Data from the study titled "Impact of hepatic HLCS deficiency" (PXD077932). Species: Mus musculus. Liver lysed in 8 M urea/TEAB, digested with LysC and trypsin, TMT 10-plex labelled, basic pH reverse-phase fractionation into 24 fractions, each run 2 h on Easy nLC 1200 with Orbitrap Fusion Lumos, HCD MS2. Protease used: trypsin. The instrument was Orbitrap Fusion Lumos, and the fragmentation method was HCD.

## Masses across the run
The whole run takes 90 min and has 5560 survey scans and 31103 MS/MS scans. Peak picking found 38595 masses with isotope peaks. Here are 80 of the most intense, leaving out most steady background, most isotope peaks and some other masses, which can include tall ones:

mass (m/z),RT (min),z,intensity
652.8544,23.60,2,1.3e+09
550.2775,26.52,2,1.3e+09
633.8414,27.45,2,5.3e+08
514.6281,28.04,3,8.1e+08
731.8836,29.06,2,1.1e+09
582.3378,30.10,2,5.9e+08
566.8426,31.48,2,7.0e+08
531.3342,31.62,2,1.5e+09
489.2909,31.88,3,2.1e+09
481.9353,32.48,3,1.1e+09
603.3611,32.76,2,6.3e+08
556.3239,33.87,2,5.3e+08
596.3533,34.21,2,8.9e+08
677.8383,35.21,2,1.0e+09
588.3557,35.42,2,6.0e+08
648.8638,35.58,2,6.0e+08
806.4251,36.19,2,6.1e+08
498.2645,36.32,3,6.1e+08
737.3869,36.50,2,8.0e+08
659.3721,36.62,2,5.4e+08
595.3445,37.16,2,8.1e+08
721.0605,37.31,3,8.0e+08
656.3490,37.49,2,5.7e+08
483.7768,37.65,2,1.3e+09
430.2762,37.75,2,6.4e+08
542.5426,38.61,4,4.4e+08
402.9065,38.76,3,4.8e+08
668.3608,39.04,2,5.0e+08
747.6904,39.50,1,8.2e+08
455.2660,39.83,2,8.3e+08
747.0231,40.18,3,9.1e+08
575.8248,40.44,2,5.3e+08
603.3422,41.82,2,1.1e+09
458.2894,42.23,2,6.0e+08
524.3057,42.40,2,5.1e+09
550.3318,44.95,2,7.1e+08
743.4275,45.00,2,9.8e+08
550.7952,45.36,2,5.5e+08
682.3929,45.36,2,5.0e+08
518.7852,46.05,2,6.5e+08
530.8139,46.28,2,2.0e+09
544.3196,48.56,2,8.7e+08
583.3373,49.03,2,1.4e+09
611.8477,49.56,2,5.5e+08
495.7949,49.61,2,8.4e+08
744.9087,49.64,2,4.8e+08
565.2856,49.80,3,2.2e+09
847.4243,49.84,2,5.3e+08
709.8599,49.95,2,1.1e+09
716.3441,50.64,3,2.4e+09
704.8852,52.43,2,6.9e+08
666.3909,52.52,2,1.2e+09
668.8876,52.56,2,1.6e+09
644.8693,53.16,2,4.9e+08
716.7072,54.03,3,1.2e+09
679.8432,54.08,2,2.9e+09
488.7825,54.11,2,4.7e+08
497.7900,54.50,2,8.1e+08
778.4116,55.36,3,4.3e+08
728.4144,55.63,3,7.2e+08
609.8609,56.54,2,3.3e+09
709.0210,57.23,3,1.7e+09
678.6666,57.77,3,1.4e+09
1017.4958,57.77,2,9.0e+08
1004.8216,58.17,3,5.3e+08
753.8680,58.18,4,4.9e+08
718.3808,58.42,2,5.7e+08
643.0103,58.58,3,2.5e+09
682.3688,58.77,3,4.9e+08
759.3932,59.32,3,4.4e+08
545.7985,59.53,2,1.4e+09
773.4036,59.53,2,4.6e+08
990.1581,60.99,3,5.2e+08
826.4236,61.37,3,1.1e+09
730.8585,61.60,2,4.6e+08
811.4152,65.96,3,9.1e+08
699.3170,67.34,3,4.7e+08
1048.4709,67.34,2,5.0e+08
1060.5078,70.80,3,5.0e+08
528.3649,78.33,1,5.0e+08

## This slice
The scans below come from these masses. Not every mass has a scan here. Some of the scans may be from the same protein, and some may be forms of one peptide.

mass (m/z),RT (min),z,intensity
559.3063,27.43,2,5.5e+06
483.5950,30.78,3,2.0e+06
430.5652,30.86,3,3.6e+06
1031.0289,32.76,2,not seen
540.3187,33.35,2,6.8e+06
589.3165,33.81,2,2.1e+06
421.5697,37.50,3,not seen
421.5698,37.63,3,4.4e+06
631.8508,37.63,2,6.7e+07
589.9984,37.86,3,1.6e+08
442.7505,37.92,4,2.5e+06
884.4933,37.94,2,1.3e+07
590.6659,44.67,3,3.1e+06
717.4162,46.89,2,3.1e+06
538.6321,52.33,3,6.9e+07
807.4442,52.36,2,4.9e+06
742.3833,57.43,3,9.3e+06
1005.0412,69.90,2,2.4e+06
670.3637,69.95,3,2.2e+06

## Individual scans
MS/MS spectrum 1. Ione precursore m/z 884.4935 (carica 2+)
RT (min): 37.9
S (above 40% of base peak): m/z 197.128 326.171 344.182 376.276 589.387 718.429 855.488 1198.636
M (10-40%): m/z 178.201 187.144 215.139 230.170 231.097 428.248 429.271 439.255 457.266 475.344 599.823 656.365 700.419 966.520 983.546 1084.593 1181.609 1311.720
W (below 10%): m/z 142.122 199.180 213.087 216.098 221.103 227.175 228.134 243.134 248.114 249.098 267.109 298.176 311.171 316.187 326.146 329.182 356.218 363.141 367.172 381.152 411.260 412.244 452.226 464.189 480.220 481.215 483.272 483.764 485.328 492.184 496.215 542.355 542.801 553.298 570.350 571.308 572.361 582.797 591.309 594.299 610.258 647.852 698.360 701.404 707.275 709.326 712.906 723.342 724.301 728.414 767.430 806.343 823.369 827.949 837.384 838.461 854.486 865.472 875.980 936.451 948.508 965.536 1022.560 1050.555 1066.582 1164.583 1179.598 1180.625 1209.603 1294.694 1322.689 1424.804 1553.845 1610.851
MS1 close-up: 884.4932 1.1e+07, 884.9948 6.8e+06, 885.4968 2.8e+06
Peptide candidates:
1) LTEIINTQHENVK(tmt) | 99%
Fragment matches: a2+ (187.14) | b2-H2O+ (197.13) | II-CO internal (199.18) | TE-H2O internal (213.09) | b2+ (215.14) | NT internal (216.10) | II internal (227.18) | IN internal (228.13) | whole tag (230.17) | TE internal (231.10) | EI internal (243.13) | HE-H2O internal (249.10) | HE internal (267.11) | INT-H2O internal (311.17) | a3+ (316.19) | b3-H2O+ (326.17) | INT internal (329.18) | b3+ (344.18) | EII internal (356.22) | HEN-H2O internal (363.14) | TQH internal (367.17) | y1+ (376.28) | HEN internal (381.15) | a4+ (429.27) | b4-H2O+ (439.26) | b4+ (457.27) | y2+ (475.34) | HENV internal (480.22) | NTQH internal (481.22) | y6-H2O++ (483.27) | y6-NH3++ (483.76) | TQHE internal (496.22) | a5+ (542.36) | y7++ (542.80) | b5+ (570.35) | y3-NH3+ (572.36) | y3+ (589.39) | y8-NH3++ (591.31) | y8++ (599.82) | y9-NH3++ (647.85) | y9++ (656.37) | y4-H2O+ (700.42) | y4-NH3+ (701.40) | y10++ (712.91) | y4+ (718.43) | b7-H2O+ (767.43) | y12++ (827.95) | y5-NH3+ (838.46) | y5+ (855.49) | precursor-NH3++ (875.98) | y6-H2O+ (965.54) | y6-NH3+ (966.52) | y6+ (983.55) | a9+ (1022.56) | b9+ (1050.56) | y7-H2O+ (1066.58) | y7+ (1084.59) | b10+ (1179.60) | y8-H2O+ (1180.63) | y8-NH3+ (1181.61) | y8+ (1198.64) | y9-NH3+ (1294.69) | y9+ (1311.72) | y10+ (1424.80) | y11+ (1553.85)

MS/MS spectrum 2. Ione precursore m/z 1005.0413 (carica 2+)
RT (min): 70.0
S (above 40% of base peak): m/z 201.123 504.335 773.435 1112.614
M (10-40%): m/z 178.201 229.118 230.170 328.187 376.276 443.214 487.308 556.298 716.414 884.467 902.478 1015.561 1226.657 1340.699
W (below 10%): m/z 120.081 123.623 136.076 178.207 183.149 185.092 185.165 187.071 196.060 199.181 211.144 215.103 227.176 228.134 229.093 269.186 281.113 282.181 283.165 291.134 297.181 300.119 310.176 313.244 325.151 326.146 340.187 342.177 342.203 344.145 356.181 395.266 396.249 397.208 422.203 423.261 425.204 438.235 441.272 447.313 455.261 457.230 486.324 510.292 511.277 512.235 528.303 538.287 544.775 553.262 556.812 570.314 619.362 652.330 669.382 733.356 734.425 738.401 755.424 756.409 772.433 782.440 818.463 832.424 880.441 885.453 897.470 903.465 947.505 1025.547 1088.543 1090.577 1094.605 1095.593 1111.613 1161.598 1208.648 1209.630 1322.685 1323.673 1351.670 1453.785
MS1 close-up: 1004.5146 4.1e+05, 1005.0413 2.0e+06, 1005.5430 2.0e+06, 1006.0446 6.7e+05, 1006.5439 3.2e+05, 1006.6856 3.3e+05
Peptide candidates:
1) DIVDLLNNPLEGPDQK(tmt) | 99%
Fragment matches: PL-CO internal (183.15) | EG internal (187.07) | LL-CO internal (199.18) | a2+ (201.12) | PL internal (211.14) | VD internal (215.10) | LL internal (227.18) | LN internal (228.13) | NN internal (229.09) | b2+ (229.12) | whole tag (230.17) | b3-H2O+ (310.18) | NNP internal (326.15) | b3+ (328.19) | PLE internal (340.19) | LNN internal (342.18) | DLL internal (342.20) | y1+ (376.28) | PLEG internal (397.21) | b4-H2O+ (425.20) | IVDL internal (441.27) | b4+ (443.21) | LLNN internal (455.26) | y2-H2O+ (486.32) | y2-NH3+ (487.31) | y2+ (504.34) | a5+ (528.30) | b5-H2O+ (538.29) | b5+ (556.30) | y8++ (556.81) | y3+ (619.36) | b6+ (669.38) | y4+ (716.41) | y5-H2O+ (755.42) | y5-NH3+ (756.41) | y5+ (773.44) | b8-NH3+ (880.44) | y6-H2O+ (884.47) | y6-NH3+ (885.45) | b8+ (897.47) | y6+ (902.48) | y7+ (1015.56) | b10-NH3+ (1090.58) | y8-H2O+ (1094.61) | y8-NH3+ (1095.59) | y8+ (1112.61) | y9-H2O+ (1208.65) | y9-NH3+ (1209.63) | y9+ (1226.66) | y10-H2O+ (1322.69) | y10-NH3+ (1323.67) | y10+ (1340.70) | y11+ (1453.79)

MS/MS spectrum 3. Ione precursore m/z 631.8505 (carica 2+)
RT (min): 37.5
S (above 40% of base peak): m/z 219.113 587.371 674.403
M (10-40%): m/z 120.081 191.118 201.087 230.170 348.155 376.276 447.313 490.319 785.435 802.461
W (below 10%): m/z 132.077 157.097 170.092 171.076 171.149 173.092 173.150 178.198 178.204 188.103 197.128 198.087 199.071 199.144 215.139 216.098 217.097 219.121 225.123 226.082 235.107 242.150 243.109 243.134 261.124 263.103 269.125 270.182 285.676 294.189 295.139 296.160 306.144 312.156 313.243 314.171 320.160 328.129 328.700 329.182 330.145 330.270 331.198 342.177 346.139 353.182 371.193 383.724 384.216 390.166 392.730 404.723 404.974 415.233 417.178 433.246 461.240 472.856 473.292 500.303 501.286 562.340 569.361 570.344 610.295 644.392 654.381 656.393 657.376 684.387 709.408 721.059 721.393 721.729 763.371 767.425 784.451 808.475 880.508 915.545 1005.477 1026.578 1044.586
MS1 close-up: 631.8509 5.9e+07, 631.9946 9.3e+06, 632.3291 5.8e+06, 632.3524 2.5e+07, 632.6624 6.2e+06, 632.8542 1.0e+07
Peptide candidates:
1) FAELQSPNK(tmt) | 99%
Fragment matches: imm. F (120.08) | AE-CO internal (173.09) | QS-CO internal (188.10) | a2+ (191.12) | QS-H2O internal (198.09) | AE internal (201.09) | EL-CO internal (215.14) | QS internal (216.10) | b2+ (219.11) | EL-H2O internal (225.12) | whole tag (230.17) | LQ internal (242.15) | EL internal (243.13) | AEL-H2O internal (296.16) | AEL internal (314.17) | a3+ (320.16) | y4-H2O++ (328.70) | LQS internal (329.18) | b3-H2O+ (330.15) | b3+ (348.16) | ELQ-H2O internal (353.18) | ELQ internal (371.19) | y1+ (376.28) | y5-H2O++ (392.73) | a4+ (433.25) | b4+ (461.24) | y2-NH3+ (473.29) | y2+ (490.32) | y3-H2O+ (569.36) | y3-NH3+ (570.34) | y3+ (587.37) | y4-H2O+ (656.39) | y4-NH3+ (657.38) | y4+ (674.40) | y5-H2O+ (784.45) | y5-NH3+ (785.44) | y5+ (802.46) | y6+ (915.55) | y7-H2O+ (1026.58) | y7+ (1044.59)

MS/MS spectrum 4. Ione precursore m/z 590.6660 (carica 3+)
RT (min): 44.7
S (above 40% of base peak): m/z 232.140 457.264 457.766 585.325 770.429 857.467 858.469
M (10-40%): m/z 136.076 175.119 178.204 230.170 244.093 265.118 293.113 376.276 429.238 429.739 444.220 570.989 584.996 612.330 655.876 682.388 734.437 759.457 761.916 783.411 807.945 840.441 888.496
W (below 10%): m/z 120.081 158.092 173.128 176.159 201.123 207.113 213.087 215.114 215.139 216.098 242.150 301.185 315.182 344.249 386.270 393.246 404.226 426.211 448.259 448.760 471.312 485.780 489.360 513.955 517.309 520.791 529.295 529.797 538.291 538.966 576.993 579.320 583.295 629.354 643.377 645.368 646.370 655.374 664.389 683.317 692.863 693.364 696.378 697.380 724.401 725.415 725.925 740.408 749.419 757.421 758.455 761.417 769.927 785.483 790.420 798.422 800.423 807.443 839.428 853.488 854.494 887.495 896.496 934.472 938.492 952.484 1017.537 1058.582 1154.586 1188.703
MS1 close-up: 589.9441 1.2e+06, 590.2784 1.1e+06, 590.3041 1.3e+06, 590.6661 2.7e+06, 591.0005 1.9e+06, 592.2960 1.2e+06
Peptide candidates:
1) (tmt)-RGGELDISLRPDGR | 99%
Fragment matches: y1-NH3+ (158.09) | y1+ (175.12) | y2-NH3+ (215.11) | whole tag (230.17) | y2+ (232.14) | b3-NH3++ (242.15) | GGE internal (244.09) | b4++ (315.18) | b1+ (386.27) | y4-H2O+ (426.21) | b6++ (429.24) | y4+ (444.22) | y8-H2O++ (448.26) | y8++ (457.26) | b7++ (485.78) | b8++ (529.30) | y5-NH3+ (583.30) | b4-NH3+ (612.33) | b4+ (629.35) | b10-NH3++ (655.37) | y13++ (692.86) | y6-NH3+ (696.38) | b5-NH3+ (725.42) | b12-NH3++ (761.42) | b12++ (769.93) | y7-NH3+ (783.41) | b6-NH3+ (840.44) | b6+ (857.47) | b6+ isotope (858.47) | y8-NH3+ (896.50)

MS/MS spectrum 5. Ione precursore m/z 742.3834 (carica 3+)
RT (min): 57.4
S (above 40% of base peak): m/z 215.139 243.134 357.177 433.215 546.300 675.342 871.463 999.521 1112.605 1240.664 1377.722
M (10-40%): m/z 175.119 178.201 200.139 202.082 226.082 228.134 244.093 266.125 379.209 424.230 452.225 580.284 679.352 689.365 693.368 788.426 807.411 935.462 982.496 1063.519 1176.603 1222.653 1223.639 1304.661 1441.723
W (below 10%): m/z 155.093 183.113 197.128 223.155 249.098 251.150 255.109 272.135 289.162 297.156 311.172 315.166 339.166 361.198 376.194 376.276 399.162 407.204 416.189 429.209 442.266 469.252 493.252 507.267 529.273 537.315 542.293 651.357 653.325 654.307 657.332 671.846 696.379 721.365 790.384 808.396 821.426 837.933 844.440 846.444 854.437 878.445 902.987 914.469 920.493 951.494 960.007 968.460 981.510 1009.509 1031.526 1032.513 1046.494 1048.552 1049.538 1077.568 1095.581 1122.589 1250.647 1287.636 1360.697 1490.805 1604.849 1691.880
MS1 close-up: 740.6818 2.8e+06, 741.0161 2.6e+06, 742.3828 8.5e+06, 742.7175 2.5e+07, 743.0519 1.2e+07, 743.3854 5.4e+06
Peptide candidates:
1) IENISNLHQLQM(ox)LELGSNR | 99%
Fragment matches: y1+ (175.12) | a2+ (215.14) | b2+ (243.13) | y2-NH3+ (272.14) | y2+ (289.16) | NIS-H2O internal (297.16) | NIS internal (315.17) | b3-H2O+ (339.17) | b3+ (357.18) | y3+ (376.19) | LHQ internal (379.21) | y4-NH3+ (416.19) | NISN internal (429.21) | y4+ (433.22) | SNLH internal (452.23) | NLHQ internal (493.25) | HQLQ internal (507.27) | y5-NH3+ (529.27) | y5+ (546.30) | b6-H2O+ (653.33) | b6-NH3+ (654.31) | y6-H2O+ (657.33) | y6+ (675.34) | y12-CH4SO++ (689.37) | y12++ (721.37) | y7+ (788.43) | y15-CH4SO++ (846.44) | y8-CH4SO+ (871.46) | y15++ (878.45) | y8+ (935.46) | y9-CH4SO+ (999.52) | b9-H2O+ (1031.53) | b9-NH3+ (1032.51) | y9-NH3+ (1046.49) | b9+ (1049.54) | y9+ (1063.52) | y10-CH4SO+ (1112.61) | y10+ (1176.60) | y11-CH4SO+ (1240.66) | y11-NH3+ (1287.64) | y11+ (1304.66) | y12-CH4SO+ (1377.72) | y12+ (1441.72) | y13-CH4SO+ (1490.81) | y14-CH4SO+ (1604.85) | y15-CH4SO+ (1691.88)

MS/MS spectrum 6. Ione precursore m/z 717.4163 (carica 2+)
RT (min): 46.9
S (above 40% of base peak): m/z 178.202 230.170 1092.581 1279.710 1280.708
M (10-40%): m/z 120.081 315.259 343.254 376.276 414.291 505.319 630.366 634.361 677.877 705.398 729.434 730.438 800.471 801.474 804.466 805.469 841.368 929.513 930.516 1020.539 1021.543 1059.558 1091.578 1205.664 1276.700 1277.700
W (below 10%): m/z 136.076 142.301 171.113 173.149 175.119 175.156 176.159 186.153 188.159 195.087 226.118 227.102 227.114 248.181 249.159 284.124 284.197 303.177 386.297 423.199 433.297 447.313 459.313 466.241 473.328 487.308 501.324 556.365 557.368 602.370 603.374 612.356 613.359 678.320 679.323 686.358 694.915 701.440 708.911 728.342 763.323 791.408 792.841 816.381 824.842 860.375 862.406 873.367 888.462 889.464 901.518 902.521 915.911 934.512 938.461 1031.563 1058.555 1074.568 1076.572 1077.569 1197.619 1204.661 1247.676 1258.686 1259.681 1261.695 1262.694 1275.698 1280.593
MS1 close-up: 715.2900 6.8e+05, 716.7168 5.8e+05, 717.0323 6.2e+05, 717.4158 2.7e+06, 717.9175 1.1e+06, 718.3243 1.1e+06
Peptide candidates:
1) (tmt)-IASEVAEEK(tmt) | 99%
Fragment matches: whole tag (230.17) | a1+ (315.26) | b1+ (343.25) | y1+ (376.28) | a2+ (386.30) | b2+ (414.29) | a3+ (473.33) | y2-H2O+ (487.31) | b3+ (501.32) | y2+ (505.32) | a4+ (602.37) | b4-H2O+ (612.36) | b4+ (630.37) | y3+ (634.36) | a5+ (701.44) | y4+ (705.40) | b5+ (729.43) | b6+ (800.47) | y5+ (804.47) | a7+ (901.52) | b7+ (929.51) | y7+ (1020.54) | b8+ (1058.56) | y8+ (1091.58)

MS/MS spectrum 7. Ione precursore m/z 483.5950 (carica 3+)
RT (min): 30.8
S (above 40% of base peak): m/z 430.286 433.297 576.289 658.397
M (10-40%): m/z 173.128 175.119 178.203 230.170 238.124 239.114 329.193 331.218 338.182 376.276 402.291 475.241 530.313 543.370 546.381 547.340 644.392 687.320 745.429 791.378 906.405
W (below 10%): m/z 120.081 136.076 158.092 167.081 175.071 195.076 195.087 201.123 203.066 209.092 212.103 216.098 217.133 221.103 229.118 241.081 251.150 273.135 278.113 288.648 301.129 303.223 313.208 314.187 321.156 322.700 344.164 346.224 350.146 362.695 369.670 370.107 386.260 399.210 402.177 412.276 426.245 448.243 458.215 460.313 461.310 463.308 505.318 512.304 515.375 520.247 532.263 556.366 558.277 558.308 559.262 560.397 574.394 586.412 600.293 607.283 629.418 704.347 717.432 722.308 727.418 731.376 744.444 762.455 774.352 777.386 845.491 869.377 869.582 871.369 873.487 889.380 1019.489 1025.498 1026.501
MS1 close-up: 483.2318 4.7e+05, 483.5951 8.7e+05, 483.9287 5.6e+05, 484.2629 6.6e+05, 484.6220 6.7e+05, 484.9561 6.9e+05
Peptide candidates:
1) (tmt)-TVIDSQTHYR | 99%
Fragment matches: imm. Y (136.08) | y1-NH3+ (158.09) | DS-CO internal (175.07) | y1+ (175.12) | ID-CO internal (201.12) | DS internal (203.07) | SQ internal (216.10) | TH-H2O internal (221.10) | ID internal (229.12) | whole tag (230.17) | y3++ (238.12) | TH internal (239.11) | HY-CO internal (273.14) | y4++ (288.65) | HY internal (301.13) | a1+ (303.22) | y2-NH3+ (321.16) | b1+ (331.22) | y2+ (338.18) | y5-NH3++ (344.16) | THY internal (402.18) | a2+ (402.29) | b2-H2O+ (412.28) | b2+ (430.29) | y3-NH3+ (458.22) | y3+ (475.24) | a3+ (515.38) | b3+ (543.37) | y4-H2O+ (558.28) | y4-NH3+ (559.26) | y4+ (576.29) | b4+ (658.40) | y5-NH3+ (687.32) | y5+ (704.35) | a5+ (717.43) | b5-H2O+ (727.42) | b5+ (745.43) | y6-NH3+ (774.35) | y6+ (791.38) | a6+ (845.49) | b6+ (873.49) | y7-NH3+ (889.38) | y7+ (906.41) | y8+ (1019.49)

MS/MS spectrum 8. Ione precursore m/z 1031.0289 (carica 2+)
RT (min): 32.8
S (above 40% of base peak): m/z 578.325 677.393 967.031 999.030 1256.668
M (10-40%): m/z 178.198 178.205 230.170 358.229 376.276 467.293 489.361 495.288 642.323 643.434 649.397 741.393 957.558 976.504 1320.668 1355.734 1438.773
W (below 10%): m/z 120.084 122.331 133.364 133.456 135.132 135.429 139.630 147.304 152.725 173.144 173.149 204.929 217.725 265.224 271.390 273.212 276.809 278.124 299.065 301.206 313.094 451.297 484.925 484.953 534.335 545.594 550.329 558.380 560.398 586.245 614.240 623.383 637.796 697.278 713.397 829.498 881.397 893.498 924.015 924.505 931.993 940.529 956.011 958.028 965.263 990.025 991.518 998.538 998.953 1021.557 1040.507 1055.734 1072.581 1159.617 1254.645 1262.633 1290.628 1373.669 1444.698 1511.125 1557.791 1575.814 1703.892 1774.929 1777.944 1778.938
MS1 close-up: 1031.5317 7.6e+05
Peptide candidates:
1) (tmt)-AGHM(ox)VPSDQGEM(ox)ALK(tmt) | 99%
Fragment matches: whole tag (230.17) | a1+ (273.21) | b1+ (301.21) | b2+ (358.23) | y1+ (376.28) | a3+ (467.29) | y2+ (489.36) | b3+ (495.29) | y3+ (560.40) | b4-CH4SO+ (578.33) | PSDQGE internal (614.24) | b4+ (642.32) | y4-CH4SO+ (643.43) | b5-CH4SO+ (677.39) | a5+ (713.40) | b5+ (741.39) | y6-CH4SO+ (829.50) | y6+ (893.50) | y7-CH4SO+ (957.56) | b8-CH4SO+ (976.50) | precursor-CH4SO++ (999.03) | y7+ (1021.56) | b8+ (1040.51) | y8-CH4SO+ (1072.58) | y9-CH4SO+ (1159.62) | y10-CH4SO+ (1256.67) | b11-CH4SO+ (1290.63) | y10+ (1320.67) | y11-CH4SO+ (1355.73)

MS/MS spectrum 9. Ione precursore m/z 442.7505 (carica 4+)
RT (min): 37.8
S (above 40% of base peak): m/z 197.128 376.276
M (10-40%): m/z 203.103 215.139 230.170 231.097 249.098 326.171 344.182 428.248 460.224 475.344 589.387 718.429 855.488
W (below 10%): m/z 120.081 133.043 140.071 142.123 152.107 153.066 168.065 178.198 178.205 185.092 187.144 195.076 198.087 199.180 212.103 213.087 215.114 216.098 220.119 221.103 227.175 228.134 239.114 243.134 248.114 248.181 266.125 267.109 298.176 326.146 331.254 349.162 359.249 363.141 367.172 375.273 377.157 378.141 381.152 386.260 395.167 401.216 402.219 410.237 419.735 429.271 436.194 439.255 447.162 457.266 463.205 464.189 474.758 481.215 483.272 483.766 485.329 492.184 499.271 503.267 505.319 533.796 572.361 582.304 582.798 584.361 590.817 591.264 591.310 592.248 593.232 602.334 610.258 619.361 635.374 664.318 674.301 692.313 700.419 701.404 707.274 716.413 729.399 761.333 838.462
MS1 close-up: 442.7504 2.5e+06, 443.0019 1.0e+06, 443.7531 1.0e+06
Same neutral mass as scan 1, in a different charge state and at about the same time. The peaks in common include that scan's b2+, b3+, b4+, y1+, y2+, y3+, y4+ and y5+.
Peptide candidates:
1) LTEIINTQHENVK(tmt) | 99%
Fragment matches: a2+ (187.14) | b2-H2O+ (197.13) | NT-H2O internal (198.09) | II-CO internal (199.18) | TE-CO internal (203.10) | TE-H2O internal (213.09) | b2+ (215.14) | NT internal (216.10) | II internal (227.18) | IN internal (228.13) | whole tag (230.17) | TE internal (231.10) | HE-CO internal (239.11) | EI internal (243.13) | HE-H2O internal (249.10) | QH internal (266.13) | HE internal (267.11) | b3-H2O+ (326.17) | b3+ (344.18) | TQH-H2O internal (349.16) | y1-NH3+ (359.25) | HEN-H2O internal (363.14) | TQH internal (367.17) | y1+ (376.28) | QHE-H2O internal (377.16) | HEN internal (381.15) | QHE internal (395.17) | y5-NH3++ (419.74) | y5++ (428.25) | a4+ (429.27) | b4-H2O+ (439.26) | b4+ (457.27) | y2+ (475.34) | NTQH internal (481.22) | y6-H2O++ (483.27) | y6-NH3++ (483.77) | y7-H2O++ (533.80) | y3-NH3+ (572.36) | y3+ (589.39) | y8-H2O++ (590.82) | y8-NH3++ (591.31) | y4-H2O+ (700.42) | y4-NH3+ (701.40) | y4+ (718.43) | y5-NH3+ (838.46) | y5+ (855.49)

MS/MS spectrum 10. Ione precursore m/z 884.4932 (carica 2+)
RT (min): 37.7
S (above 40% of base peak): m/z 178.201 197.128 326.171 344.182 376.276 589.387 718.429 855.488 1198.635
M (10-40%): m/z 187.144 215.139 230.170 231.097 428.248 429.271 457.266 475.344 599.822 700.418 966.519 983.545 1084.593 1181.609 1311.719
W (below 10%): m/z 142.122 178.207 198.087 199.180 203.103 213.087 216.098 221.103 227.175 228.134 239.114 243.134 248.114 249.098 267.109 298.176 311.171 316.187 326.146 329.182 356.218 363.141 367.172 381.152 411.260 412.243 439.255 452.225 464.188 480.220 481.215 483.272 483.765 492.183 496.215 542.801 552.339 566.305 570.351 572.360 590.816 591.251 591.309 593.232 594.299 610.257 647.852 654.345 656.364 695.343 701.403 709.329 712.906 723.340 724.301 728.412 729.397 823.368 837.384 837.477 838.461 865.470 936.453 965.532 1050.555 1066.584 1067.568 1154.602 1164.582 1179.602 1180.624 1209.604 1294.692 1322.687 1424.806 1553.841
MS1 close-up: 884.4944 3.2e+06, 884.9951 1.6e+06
Same precursor as scan 1 and at about the same time. Shared peaks include scan 1's y7++, y8+, y8++, y9+, y9++, y10+, y10++ and y11+.
Peptide candidates:
1) LTEIINTQHENVK(tmt) | 99%
Fragment matches: a2+ (187.14) | b2-H2O+ (197.13) | NT-H2O internal (198.09) | II-CO internal (199.18) | TE-CO internal (203.10) | TE-H2O internal (213.09) | b2+ (215.14) | NT internal (216.10) | II internal (227.18) | IN internal (228.13) | whole tag (230.17) | TE internal (231.10) | HE-CO internal (239.11) | EI internal (243.13) | HE-H2O internal (249.10) | HE internal (267.11) | INT-H2O internal (311.17) | a3+ (316.19) | b3-H2O+ (326.17) | INT internal (329.18) | b3+ (344.18) | EII internal (356.22) | HEN-H2O internal (363.14) | TQH internal (367.17) | y1+ (376.28) | HEN internal (381.15) | a4+ (429.27) | b4-H2O+ (439.26) | b4+ (457.27) | y2+ (475.34) | HENV internal (480.22) | NTQH internal (481.22) | y6-H2O++ (483.27) | y6-NH3++ (483.77) | TQHE internal (496.22) | y7++ (542.80) | b5-H2O+ (552.34) | b5+ (570.35) | y3-NH3+ (572.36) | y3+ (589.39) | y8-H2O++ (590.82) | y8-NH3++ (591.31) | y8++ (599.82) | y9-NH3++ (647.85) | y9++ (656.36) | y4-H2O+ (700.42) | y4-NH3+ (701.40) | y10++ (712.91) | y4+ (718.43) | y5-H2O+ (837.48) | y5-NH3+ (838.46) | y5+ (855.49) | y6-H2O+ (965.53) | y6-NH3+ (966.52) | y6+ (983.55) | b9+ (1050.56) | y7-H2O+ (1066.58) | y7-NH3+ (1067.57) | y7+ (1084.59) | b10+ (1179.60) | y8-H2O+ (1180.62) | y8-NH3+ (1181.61) | y8+ (1198.64) | y9-NH3+ (1294.69) | y9+ (1311.72) | y10+ (1424.81) | y11+ (1553.84)

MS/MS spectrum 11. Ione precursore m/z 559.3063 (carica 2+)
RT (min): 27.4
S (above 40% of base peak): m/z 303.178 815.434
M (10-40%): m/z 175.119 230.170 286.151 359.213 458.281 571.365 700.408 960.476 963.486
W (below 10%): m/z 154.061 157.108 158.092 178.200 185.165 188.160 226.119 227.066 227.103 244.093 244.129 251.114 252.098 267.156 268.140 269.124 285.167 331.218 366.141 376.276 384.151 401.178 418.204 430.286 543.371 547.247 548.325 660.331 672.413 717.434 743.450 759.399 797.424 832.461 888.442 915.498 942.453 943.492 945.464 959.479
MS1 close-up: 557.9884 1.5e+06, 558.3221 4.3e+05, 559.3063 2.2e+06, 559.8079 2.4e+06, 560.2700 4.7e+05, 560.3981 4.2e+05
Peptide candidates:
1) (tmt)-EVIEDQR | 50%
2) (tmt)-EVLEDQR | 50%
Leucine and isoleucine cannot be told apart here.
Fragment matches for the first candidate: y1-H2O+ (157.11) | y1-NH3+ (158.09) | y1+ (175.12) | whole tag (230.17) | DQ internal (244.09) | y2-H2O+ (285.17) | y2-NH3+ (286.15) | y2+ (303.18) | a1+ (331.22) | b1+ (359.21) | y3-NH3+ (401.18) | y3+ (418.20) | a2+ (430.29) | b2+ (458.28) | a3+ (543.37) | y4+ (547.25) | b3+ (571.37) | y5+ (660.33) | a4+ (672.41) | b4+ (700.41) | y6+ (759.40) | b5-H2O+ (797.42) | b5+ (815.43) | a6+ (915.50) | b6+ (943.49)

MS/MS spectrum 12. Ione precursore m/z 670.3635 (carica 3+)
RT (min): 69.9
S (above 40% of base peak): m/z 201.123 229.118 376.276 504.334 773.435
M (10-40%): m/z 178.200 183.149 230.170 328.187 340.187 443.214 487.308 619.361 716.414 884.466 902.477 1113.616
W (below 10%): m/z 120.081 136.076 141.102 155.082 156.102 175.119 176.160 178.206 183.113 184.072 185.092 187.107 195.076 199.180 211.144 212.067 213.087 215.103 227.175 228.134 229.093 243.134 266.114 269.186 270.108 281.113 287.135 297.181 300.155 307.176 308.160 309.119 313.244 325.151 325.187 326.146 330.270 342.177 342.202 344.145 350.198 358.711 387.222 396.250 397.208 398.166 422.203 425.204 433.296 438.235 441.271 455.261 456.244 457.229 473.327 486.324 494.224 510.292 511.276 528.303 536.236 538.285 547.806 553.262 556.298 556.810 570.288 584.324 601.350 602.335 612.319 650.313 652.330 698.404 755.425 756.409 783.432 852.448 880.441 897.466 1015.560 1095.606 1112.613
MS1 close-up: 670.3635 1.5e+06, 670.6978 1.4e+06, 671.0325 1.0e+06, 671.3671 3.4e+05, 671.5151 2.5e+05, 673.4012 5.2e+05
The same neutral mass as scan 2, in a different charge state and at about the same time. The peaks in common include scan 2's y2+, y3+, y4+, y5+, y6+, y7+, y8+ and y8++.
Peptide candidates:
1) DIVDLLNNPLEGPDQK(tmt) | 99%
Fragment matches: GP internal (155.08) | PL-CO internal (183.15) | PD-CO internal (185.09) | VD-CO internal (187.11) | LL-CO internal (199.18) | a2+ (201.12) | PL internal (211.14) | PD internal (213.09) | VD internal (215.10) | LL internal (227.18) | LN internal (228.13) | NN internal (229.09) | b2+ (229.12) | whole tag (230.17) | LE internal (243.13) | GPD internal (270.11) | LEG internal (300.16) | NPL internal (325.19) | NNP internal (326.15) | b3+ (328.19) | PLE internal (340.19) | LNN internal (342.18) | DLL internal (342.20) | y4-NH3++ (350.20) | y4++ (358.71) | y1+ (376.28) | y5++ (387.22) | PLEG internal (397.21) | GPDQ internal (398.17) | b4-H2O+ (425.20) | IVDL internal (441.27) | b4+ (443.21) | LLNN internal (455.26) | DLLN internal (456.24) | y2-H2O+ (486.32) | y2-NH3+ (487.31) | y2+ (504.33) | a5+ (528.30) | b5-H2O+ (538.29) | y8-H2O++ (547.81) | b5+ (556.30) | y8++ (556.81) | y3-H2O+ (601.35) | y3-NH3+ (602.34) | y3+ (619.36) | y4-H2O+ (698.40) | y4+ (716.41) | y5-H2O+ (755.43) | y5-NH3+ (756.41) | y5+ (773.44) | b8-NH3+ (880.44) | y6-H2O+ (884.47) | b8+ (897.47) | y6+ (902.48) | y7+ (1015.56) | y8+ (1112.61)

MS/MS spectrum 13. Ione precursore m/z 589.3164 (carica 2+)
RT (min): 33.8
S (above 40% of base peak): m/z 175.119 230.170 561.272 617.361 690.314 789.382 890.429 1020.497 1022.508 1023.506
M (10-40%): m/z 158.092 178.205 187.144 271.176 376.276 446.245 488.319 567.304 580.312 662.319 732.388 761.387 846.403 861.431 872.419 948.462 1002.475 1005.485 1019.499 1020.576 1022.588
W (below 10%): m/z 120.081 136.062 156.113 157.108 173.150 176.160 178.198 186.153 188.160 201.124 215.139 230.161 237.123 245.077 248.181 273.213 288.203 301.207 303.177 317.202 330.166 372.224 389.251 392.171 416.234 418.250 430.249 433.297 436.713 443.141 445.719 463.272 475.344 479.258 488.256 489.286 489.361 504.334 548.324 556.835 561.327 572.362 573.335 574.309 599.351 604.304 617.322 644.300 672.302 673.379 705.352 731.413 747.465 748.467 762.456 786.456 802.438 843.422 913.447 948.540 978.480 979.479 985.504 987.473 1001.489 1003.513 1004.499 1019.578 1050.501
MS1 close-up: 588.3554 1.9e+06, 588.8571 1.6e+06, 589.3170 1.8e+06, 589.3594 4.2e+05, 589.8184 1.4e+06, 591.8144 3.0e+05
Peptide candidates:
1) (tmt)-SEDEVTLR | 99%
Fragment matches: y1-H2O+ (157.11) | y1-NH3+ (158.09) | y1+ (175.12) | TL-CO internal (187.14) | VT internal (201.12) | TL internal (215.14) | whole tag (230.17) | ED internal (245.08) | y2-NH3+ (271.18) | y2+ (288.20) | b1+ (317.20) | EVT internal (330.17) | y3-NH3+ (372.22) | y3+ (389.25) | a2+ (418.25) | b2+ (446.25) | y4+ (488.32) | b3+ (561.27) | precursor-H2O++ (580.31) | y5-H2O+ (599.35) | y5+ (617.36) | a4+ (662.32) | b4-H2O+ (672.30) | b4+ (690.31) | y6+ (732.39) | a5+ (761.39) | b5+ (789.38) | y7-H2O+ (843.42) | y7+ (861.43) | b6-H2O+ (872.42) | b6+ (890.43) | b7-H2O+ (985.50) | b7+ (1003.51)

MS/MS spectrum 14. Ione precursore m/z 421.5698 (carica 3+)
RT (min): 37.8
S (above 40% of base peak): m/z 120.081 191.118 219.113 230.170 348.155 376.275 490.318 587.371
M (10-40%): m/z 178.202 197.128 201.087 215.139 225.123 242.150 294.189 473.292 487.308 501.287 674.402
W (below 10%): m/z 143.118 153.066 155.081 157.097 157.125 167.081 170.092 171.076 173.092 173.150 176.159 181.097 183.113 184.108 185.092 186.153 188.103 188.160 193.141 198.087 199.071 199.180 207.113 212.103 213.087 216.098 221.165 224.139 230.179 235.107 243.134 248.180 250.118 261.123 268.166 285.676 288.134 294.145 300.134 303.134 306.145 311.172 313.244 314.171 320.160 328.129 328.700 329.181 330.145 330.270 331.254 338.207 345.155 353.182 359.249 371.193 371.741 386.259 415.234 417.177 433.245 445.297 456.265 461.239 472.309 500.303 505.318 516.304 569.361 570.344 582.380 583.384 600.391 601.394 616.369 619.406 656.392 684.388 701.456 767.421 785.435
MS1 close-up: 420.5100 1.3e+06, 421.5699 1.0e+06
The same neutral mass as scan 3, at another charge and at about the same time. Shared peaks include that scan's b2+, b3+, b4+, y1+, y2+, y3+ and y4+.
Peptide candidates:
1) FAELQSPNK(tmt) | 99%
Fragment matches: imm. F (120.08) | SP-CO internal (157.10) | SP-H2O internal (167.08) | AE-CO internal (173.09) | PN-CO internal (184.11) | SP internal (185.09) | QS-CO internal (188.10) | a2+ (191.12) | QS-H2O internal (198.09) | AE internal (201.09) | PN internal (212.10) | EL-CO internal (215.14) | QS internal (216.10) | b2+ (219.11) | EL-H2O internal (225.12) | whole tag (230.17) | LQ internal (242.15) | EL internal (243.13) | y3-NH3++ (285.68) | y3++ (294.19) | LQS-H2O internal (311.17) | AEL internal (314.17) | a3+ (320.16) | y4-H2O++ (328.70) | LQS internal (329.18) | b3-H2O+ (330.15) | b3+ (348.16) | ELQ-H2O internal (353.18) | y1-NH3+ (359.25) | ELQ internal (371.19) | y1+ (376.28) | a4+ (433.25) | b4+ (461.24) | y2-H2O+ (472.31) | y2-NH3+ (473.29) | y2+ (490.32) | y3-H2O+ (569.36) | y3-NH3+ (570.34) | y3+ (587.37) | y4-H2O+ (656.39) | y4+ (674.40) | y5-NH3+ (785.44)

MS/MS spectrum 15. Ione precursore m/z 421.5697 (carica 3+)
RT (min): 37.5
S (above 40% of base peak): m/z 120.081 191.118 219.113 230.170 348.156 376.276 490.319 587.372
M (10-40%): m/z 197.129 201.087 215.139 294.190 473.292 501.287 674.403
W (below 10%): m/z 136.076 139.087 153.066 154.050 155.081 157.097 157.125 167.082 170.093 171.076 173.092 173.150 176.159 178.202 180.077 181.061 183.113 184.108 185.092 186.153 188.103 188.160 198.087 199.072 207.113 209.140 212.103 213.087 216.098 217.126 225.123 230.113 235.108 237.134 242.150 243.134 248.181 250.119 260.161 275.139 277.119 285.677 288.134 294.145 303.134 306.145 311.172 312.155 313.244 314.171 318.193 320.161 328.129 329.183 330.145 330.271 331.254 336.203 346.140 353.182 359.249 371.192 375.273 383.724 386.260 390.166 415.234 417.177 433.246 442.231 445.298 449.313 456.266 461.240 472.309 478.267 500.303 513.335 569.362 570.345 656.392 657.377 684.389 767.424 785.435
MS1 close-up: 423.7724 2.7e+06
The same precursor as scan 14 and at about the same time. The peaks in common include that scan's b2+, b3+, b4+, y1+, y2+, y3+, y3++ and y4+.
Peptide candidates:
1) FAELQSPNK(tmt) | 99%
Fragment matches: imm. F (120.08) | SP-CO internal (157.10) | SP-H2O internal (167.08) | AE-CO internal (173.09) | PN-CO internal (184.11) | SP internal (185.09) | QS-CO internal (188.10) | a2+ (191.12) | QS-H2O internal (198.09) | AE internal (201.09) | PN internal (212.10) | EL-CO internal (215.14) | QS internal (216.10) | b2+ (219.11) | EL-H2O internal (225.12) | whole tag (230.17) | LQ internal (242.15) | EL internal (243.13) | y3-NH3++ (285.68) | y3++ (294.19) | LQS-H2O internal (311.17) | AEL internal (314.17) | a3+ (320.16) | LQS internal (329.18) | b3-H2O+ (330.15) | b3+ (348.16) | ELQ-H2O internal (353.18) | y1-NH3+ (359.25) | ELQ internal (371.19) | y1+ (376.28) | a4+ (433.25) | AELQ internal (442.23) | b4+ (461.24) | y2-H2O+ (472.31) | y2-NH3+ (473.29) | y2+ (490.32) | y3-H2O+ (569.36) | y3-NH3+ (570.35) | y3+ (587.37) | y4-H2O+ (656.39) | y4-NH3+ (657.38) | y4+ (674.40) | y5-NH3+ (785.44)

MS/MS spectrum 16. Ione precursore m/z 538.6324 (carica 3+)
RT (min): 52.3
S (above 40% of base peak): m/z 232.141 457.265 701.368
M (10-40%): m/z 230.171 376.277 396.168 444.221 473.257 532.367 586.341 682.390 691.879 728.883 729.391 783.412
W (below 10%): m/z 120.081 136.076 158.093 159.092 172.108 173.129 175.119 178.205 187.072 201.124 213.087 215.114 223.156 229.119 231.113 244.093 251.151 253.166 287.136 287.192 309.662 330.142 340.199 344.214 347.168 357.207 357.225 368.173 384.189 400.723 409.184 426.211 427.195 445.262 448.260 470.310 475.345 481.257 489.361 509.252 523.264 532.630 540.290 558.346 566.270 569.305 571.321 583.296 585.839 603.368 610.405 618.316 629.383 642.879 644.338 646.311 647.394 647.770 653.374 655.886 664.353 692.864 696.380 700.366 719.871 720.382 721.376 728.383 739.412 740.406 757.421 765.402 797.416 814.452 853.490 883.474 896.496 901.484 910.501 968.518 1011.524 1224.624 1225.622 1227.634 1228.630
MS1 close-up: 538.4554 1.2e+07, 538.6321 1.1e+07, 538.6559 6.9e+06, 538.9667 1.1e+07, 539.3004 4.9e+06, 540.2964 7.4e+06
Relative to scan 4, the neutral mass is about 156.10 Da lighter. Shared peaks include that scan's y1+, y2+, y4+ and y8++. Moved by the same mass, divided by the ion's charge: that scan's b4+ to 473.26 (b3+ here), b6+ to 701.37 (b5+ here), b12++ to 691.88 (b11++ here).
Peptide candidates:
1) (tmt)-GGELDISLRPDGR | 99%
Fragment matches: y1-NH3+ (158.09) | IS-CO internal (173.13) | y1+ (175.12) | GE internal (187.07) | IS internal (201.12) | PD internal (213.09) | y2-NH3+ (215.11) | LD internal (229.12) | whole tag (230.17) | y2+ (232.14) | b1+ (287.19) | y3-NH3+ (330.14) | b2+ (344.21) | y3+ (347.17) | y6++ (357.21) | SLR internal (357.23) | y7++ (400.72) | y4-H2O+ (426.21) | y4-NH3+ (427.20) | y4+ (444.22) | a3+ (445.26) | y8-H2O++ (448.26) | y8++ (457.27) | ISLR internal (470.31) | b3+ (473.26) | precursor-H2O+++ (532.63) | a4+ (558.35) | y10++ (571.32) | y5-NH3+ (583.30) | b9++ (585.84) | b4+ (586.34) | y12++ (664.35) | b11++ (691.88) | y6-NH3+ (696.38) | b5+ (701.37) | y7-NH3+ (783.41) | b6+ (814.45) | b7-H2O+ (883.47) | y8-NH3+ (896.50) | b7+ (901.48) | y9-NH3+ (1011.52)

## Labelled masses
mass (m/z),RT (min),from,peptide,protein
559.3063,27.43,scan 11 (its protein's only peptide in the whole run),(tmt)-EVIEDQR (I or L uncertain),Ugt3a1 (rests on one peptide)
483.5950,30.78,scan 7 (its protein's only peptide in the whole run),(tmt)-TVIDSQTHYR,Tmed3 (rests on one peptide)
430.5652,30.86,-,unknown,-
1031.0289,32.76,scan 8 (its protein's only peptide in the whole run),(tmt)-AGHM(ox)VPSDQGEM(ox)ALK(tmt),Scpep1 (rests on one peptide)
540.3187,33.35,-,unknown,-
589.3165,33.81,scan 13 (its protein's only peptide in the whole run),(tmt)-SEDEVTLR,H2-T23 (rests on one peptide)
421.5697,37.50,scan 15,FAELQSPNK(tmt),Cndp2
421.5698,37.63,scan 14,FAELQSPNK(tmt),Cndp2
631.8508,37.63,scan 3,FAELQSPNK(tmt),Cndp2
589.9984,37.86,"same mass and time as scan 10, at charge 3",LTEIINTQHENVK(tmt),Gpd1
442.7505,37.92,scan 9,LTEIINTQHENVK(tmt),Gpd1
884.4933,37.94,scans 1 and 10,LTEIINTQHENVK(tmt),Gpd1
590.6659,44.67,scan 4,(tmt)-RGGELDISLRPDGR,Pbld1
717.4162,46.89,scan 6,(tmt)-IASEVAEEK(tmt),Gpd1
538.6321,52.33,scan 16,(tmt)-GGELDISLRPDGR,Pbld1
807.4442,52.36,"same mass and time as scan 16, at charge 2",(tmt)-GGELDISLRPDGR,Pbld1
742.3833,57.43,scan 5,IENISNLHQLQM(ox)LELGSNR,Ppp1r7
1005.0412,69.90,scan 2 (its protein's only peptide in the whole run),DIVDLLNNPLEGPDQK(tmt),Acot3 (rests on one peptide)
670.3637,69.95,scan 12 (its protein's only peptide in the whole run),DIVDLLNNPLEGPDQK(tmt),Acot3 (rests on one peptide)

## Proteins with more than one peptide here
- Scans 1, 6, 9 and 10: 2 peptides of Glycerol-3-phosphate dehydrogenase [NAD(+)], cytoplasmic (Gpd1, P13707). These scans cover residues 50-62 and 152-160 of its 349 residues.
- Scans 4 and 16: 2 peptides of Phenazine biosynthesis-like domain-containing protein 1 (Pbld1, Q9DCG6). These scans cover residues 258-271 of its 288 residues.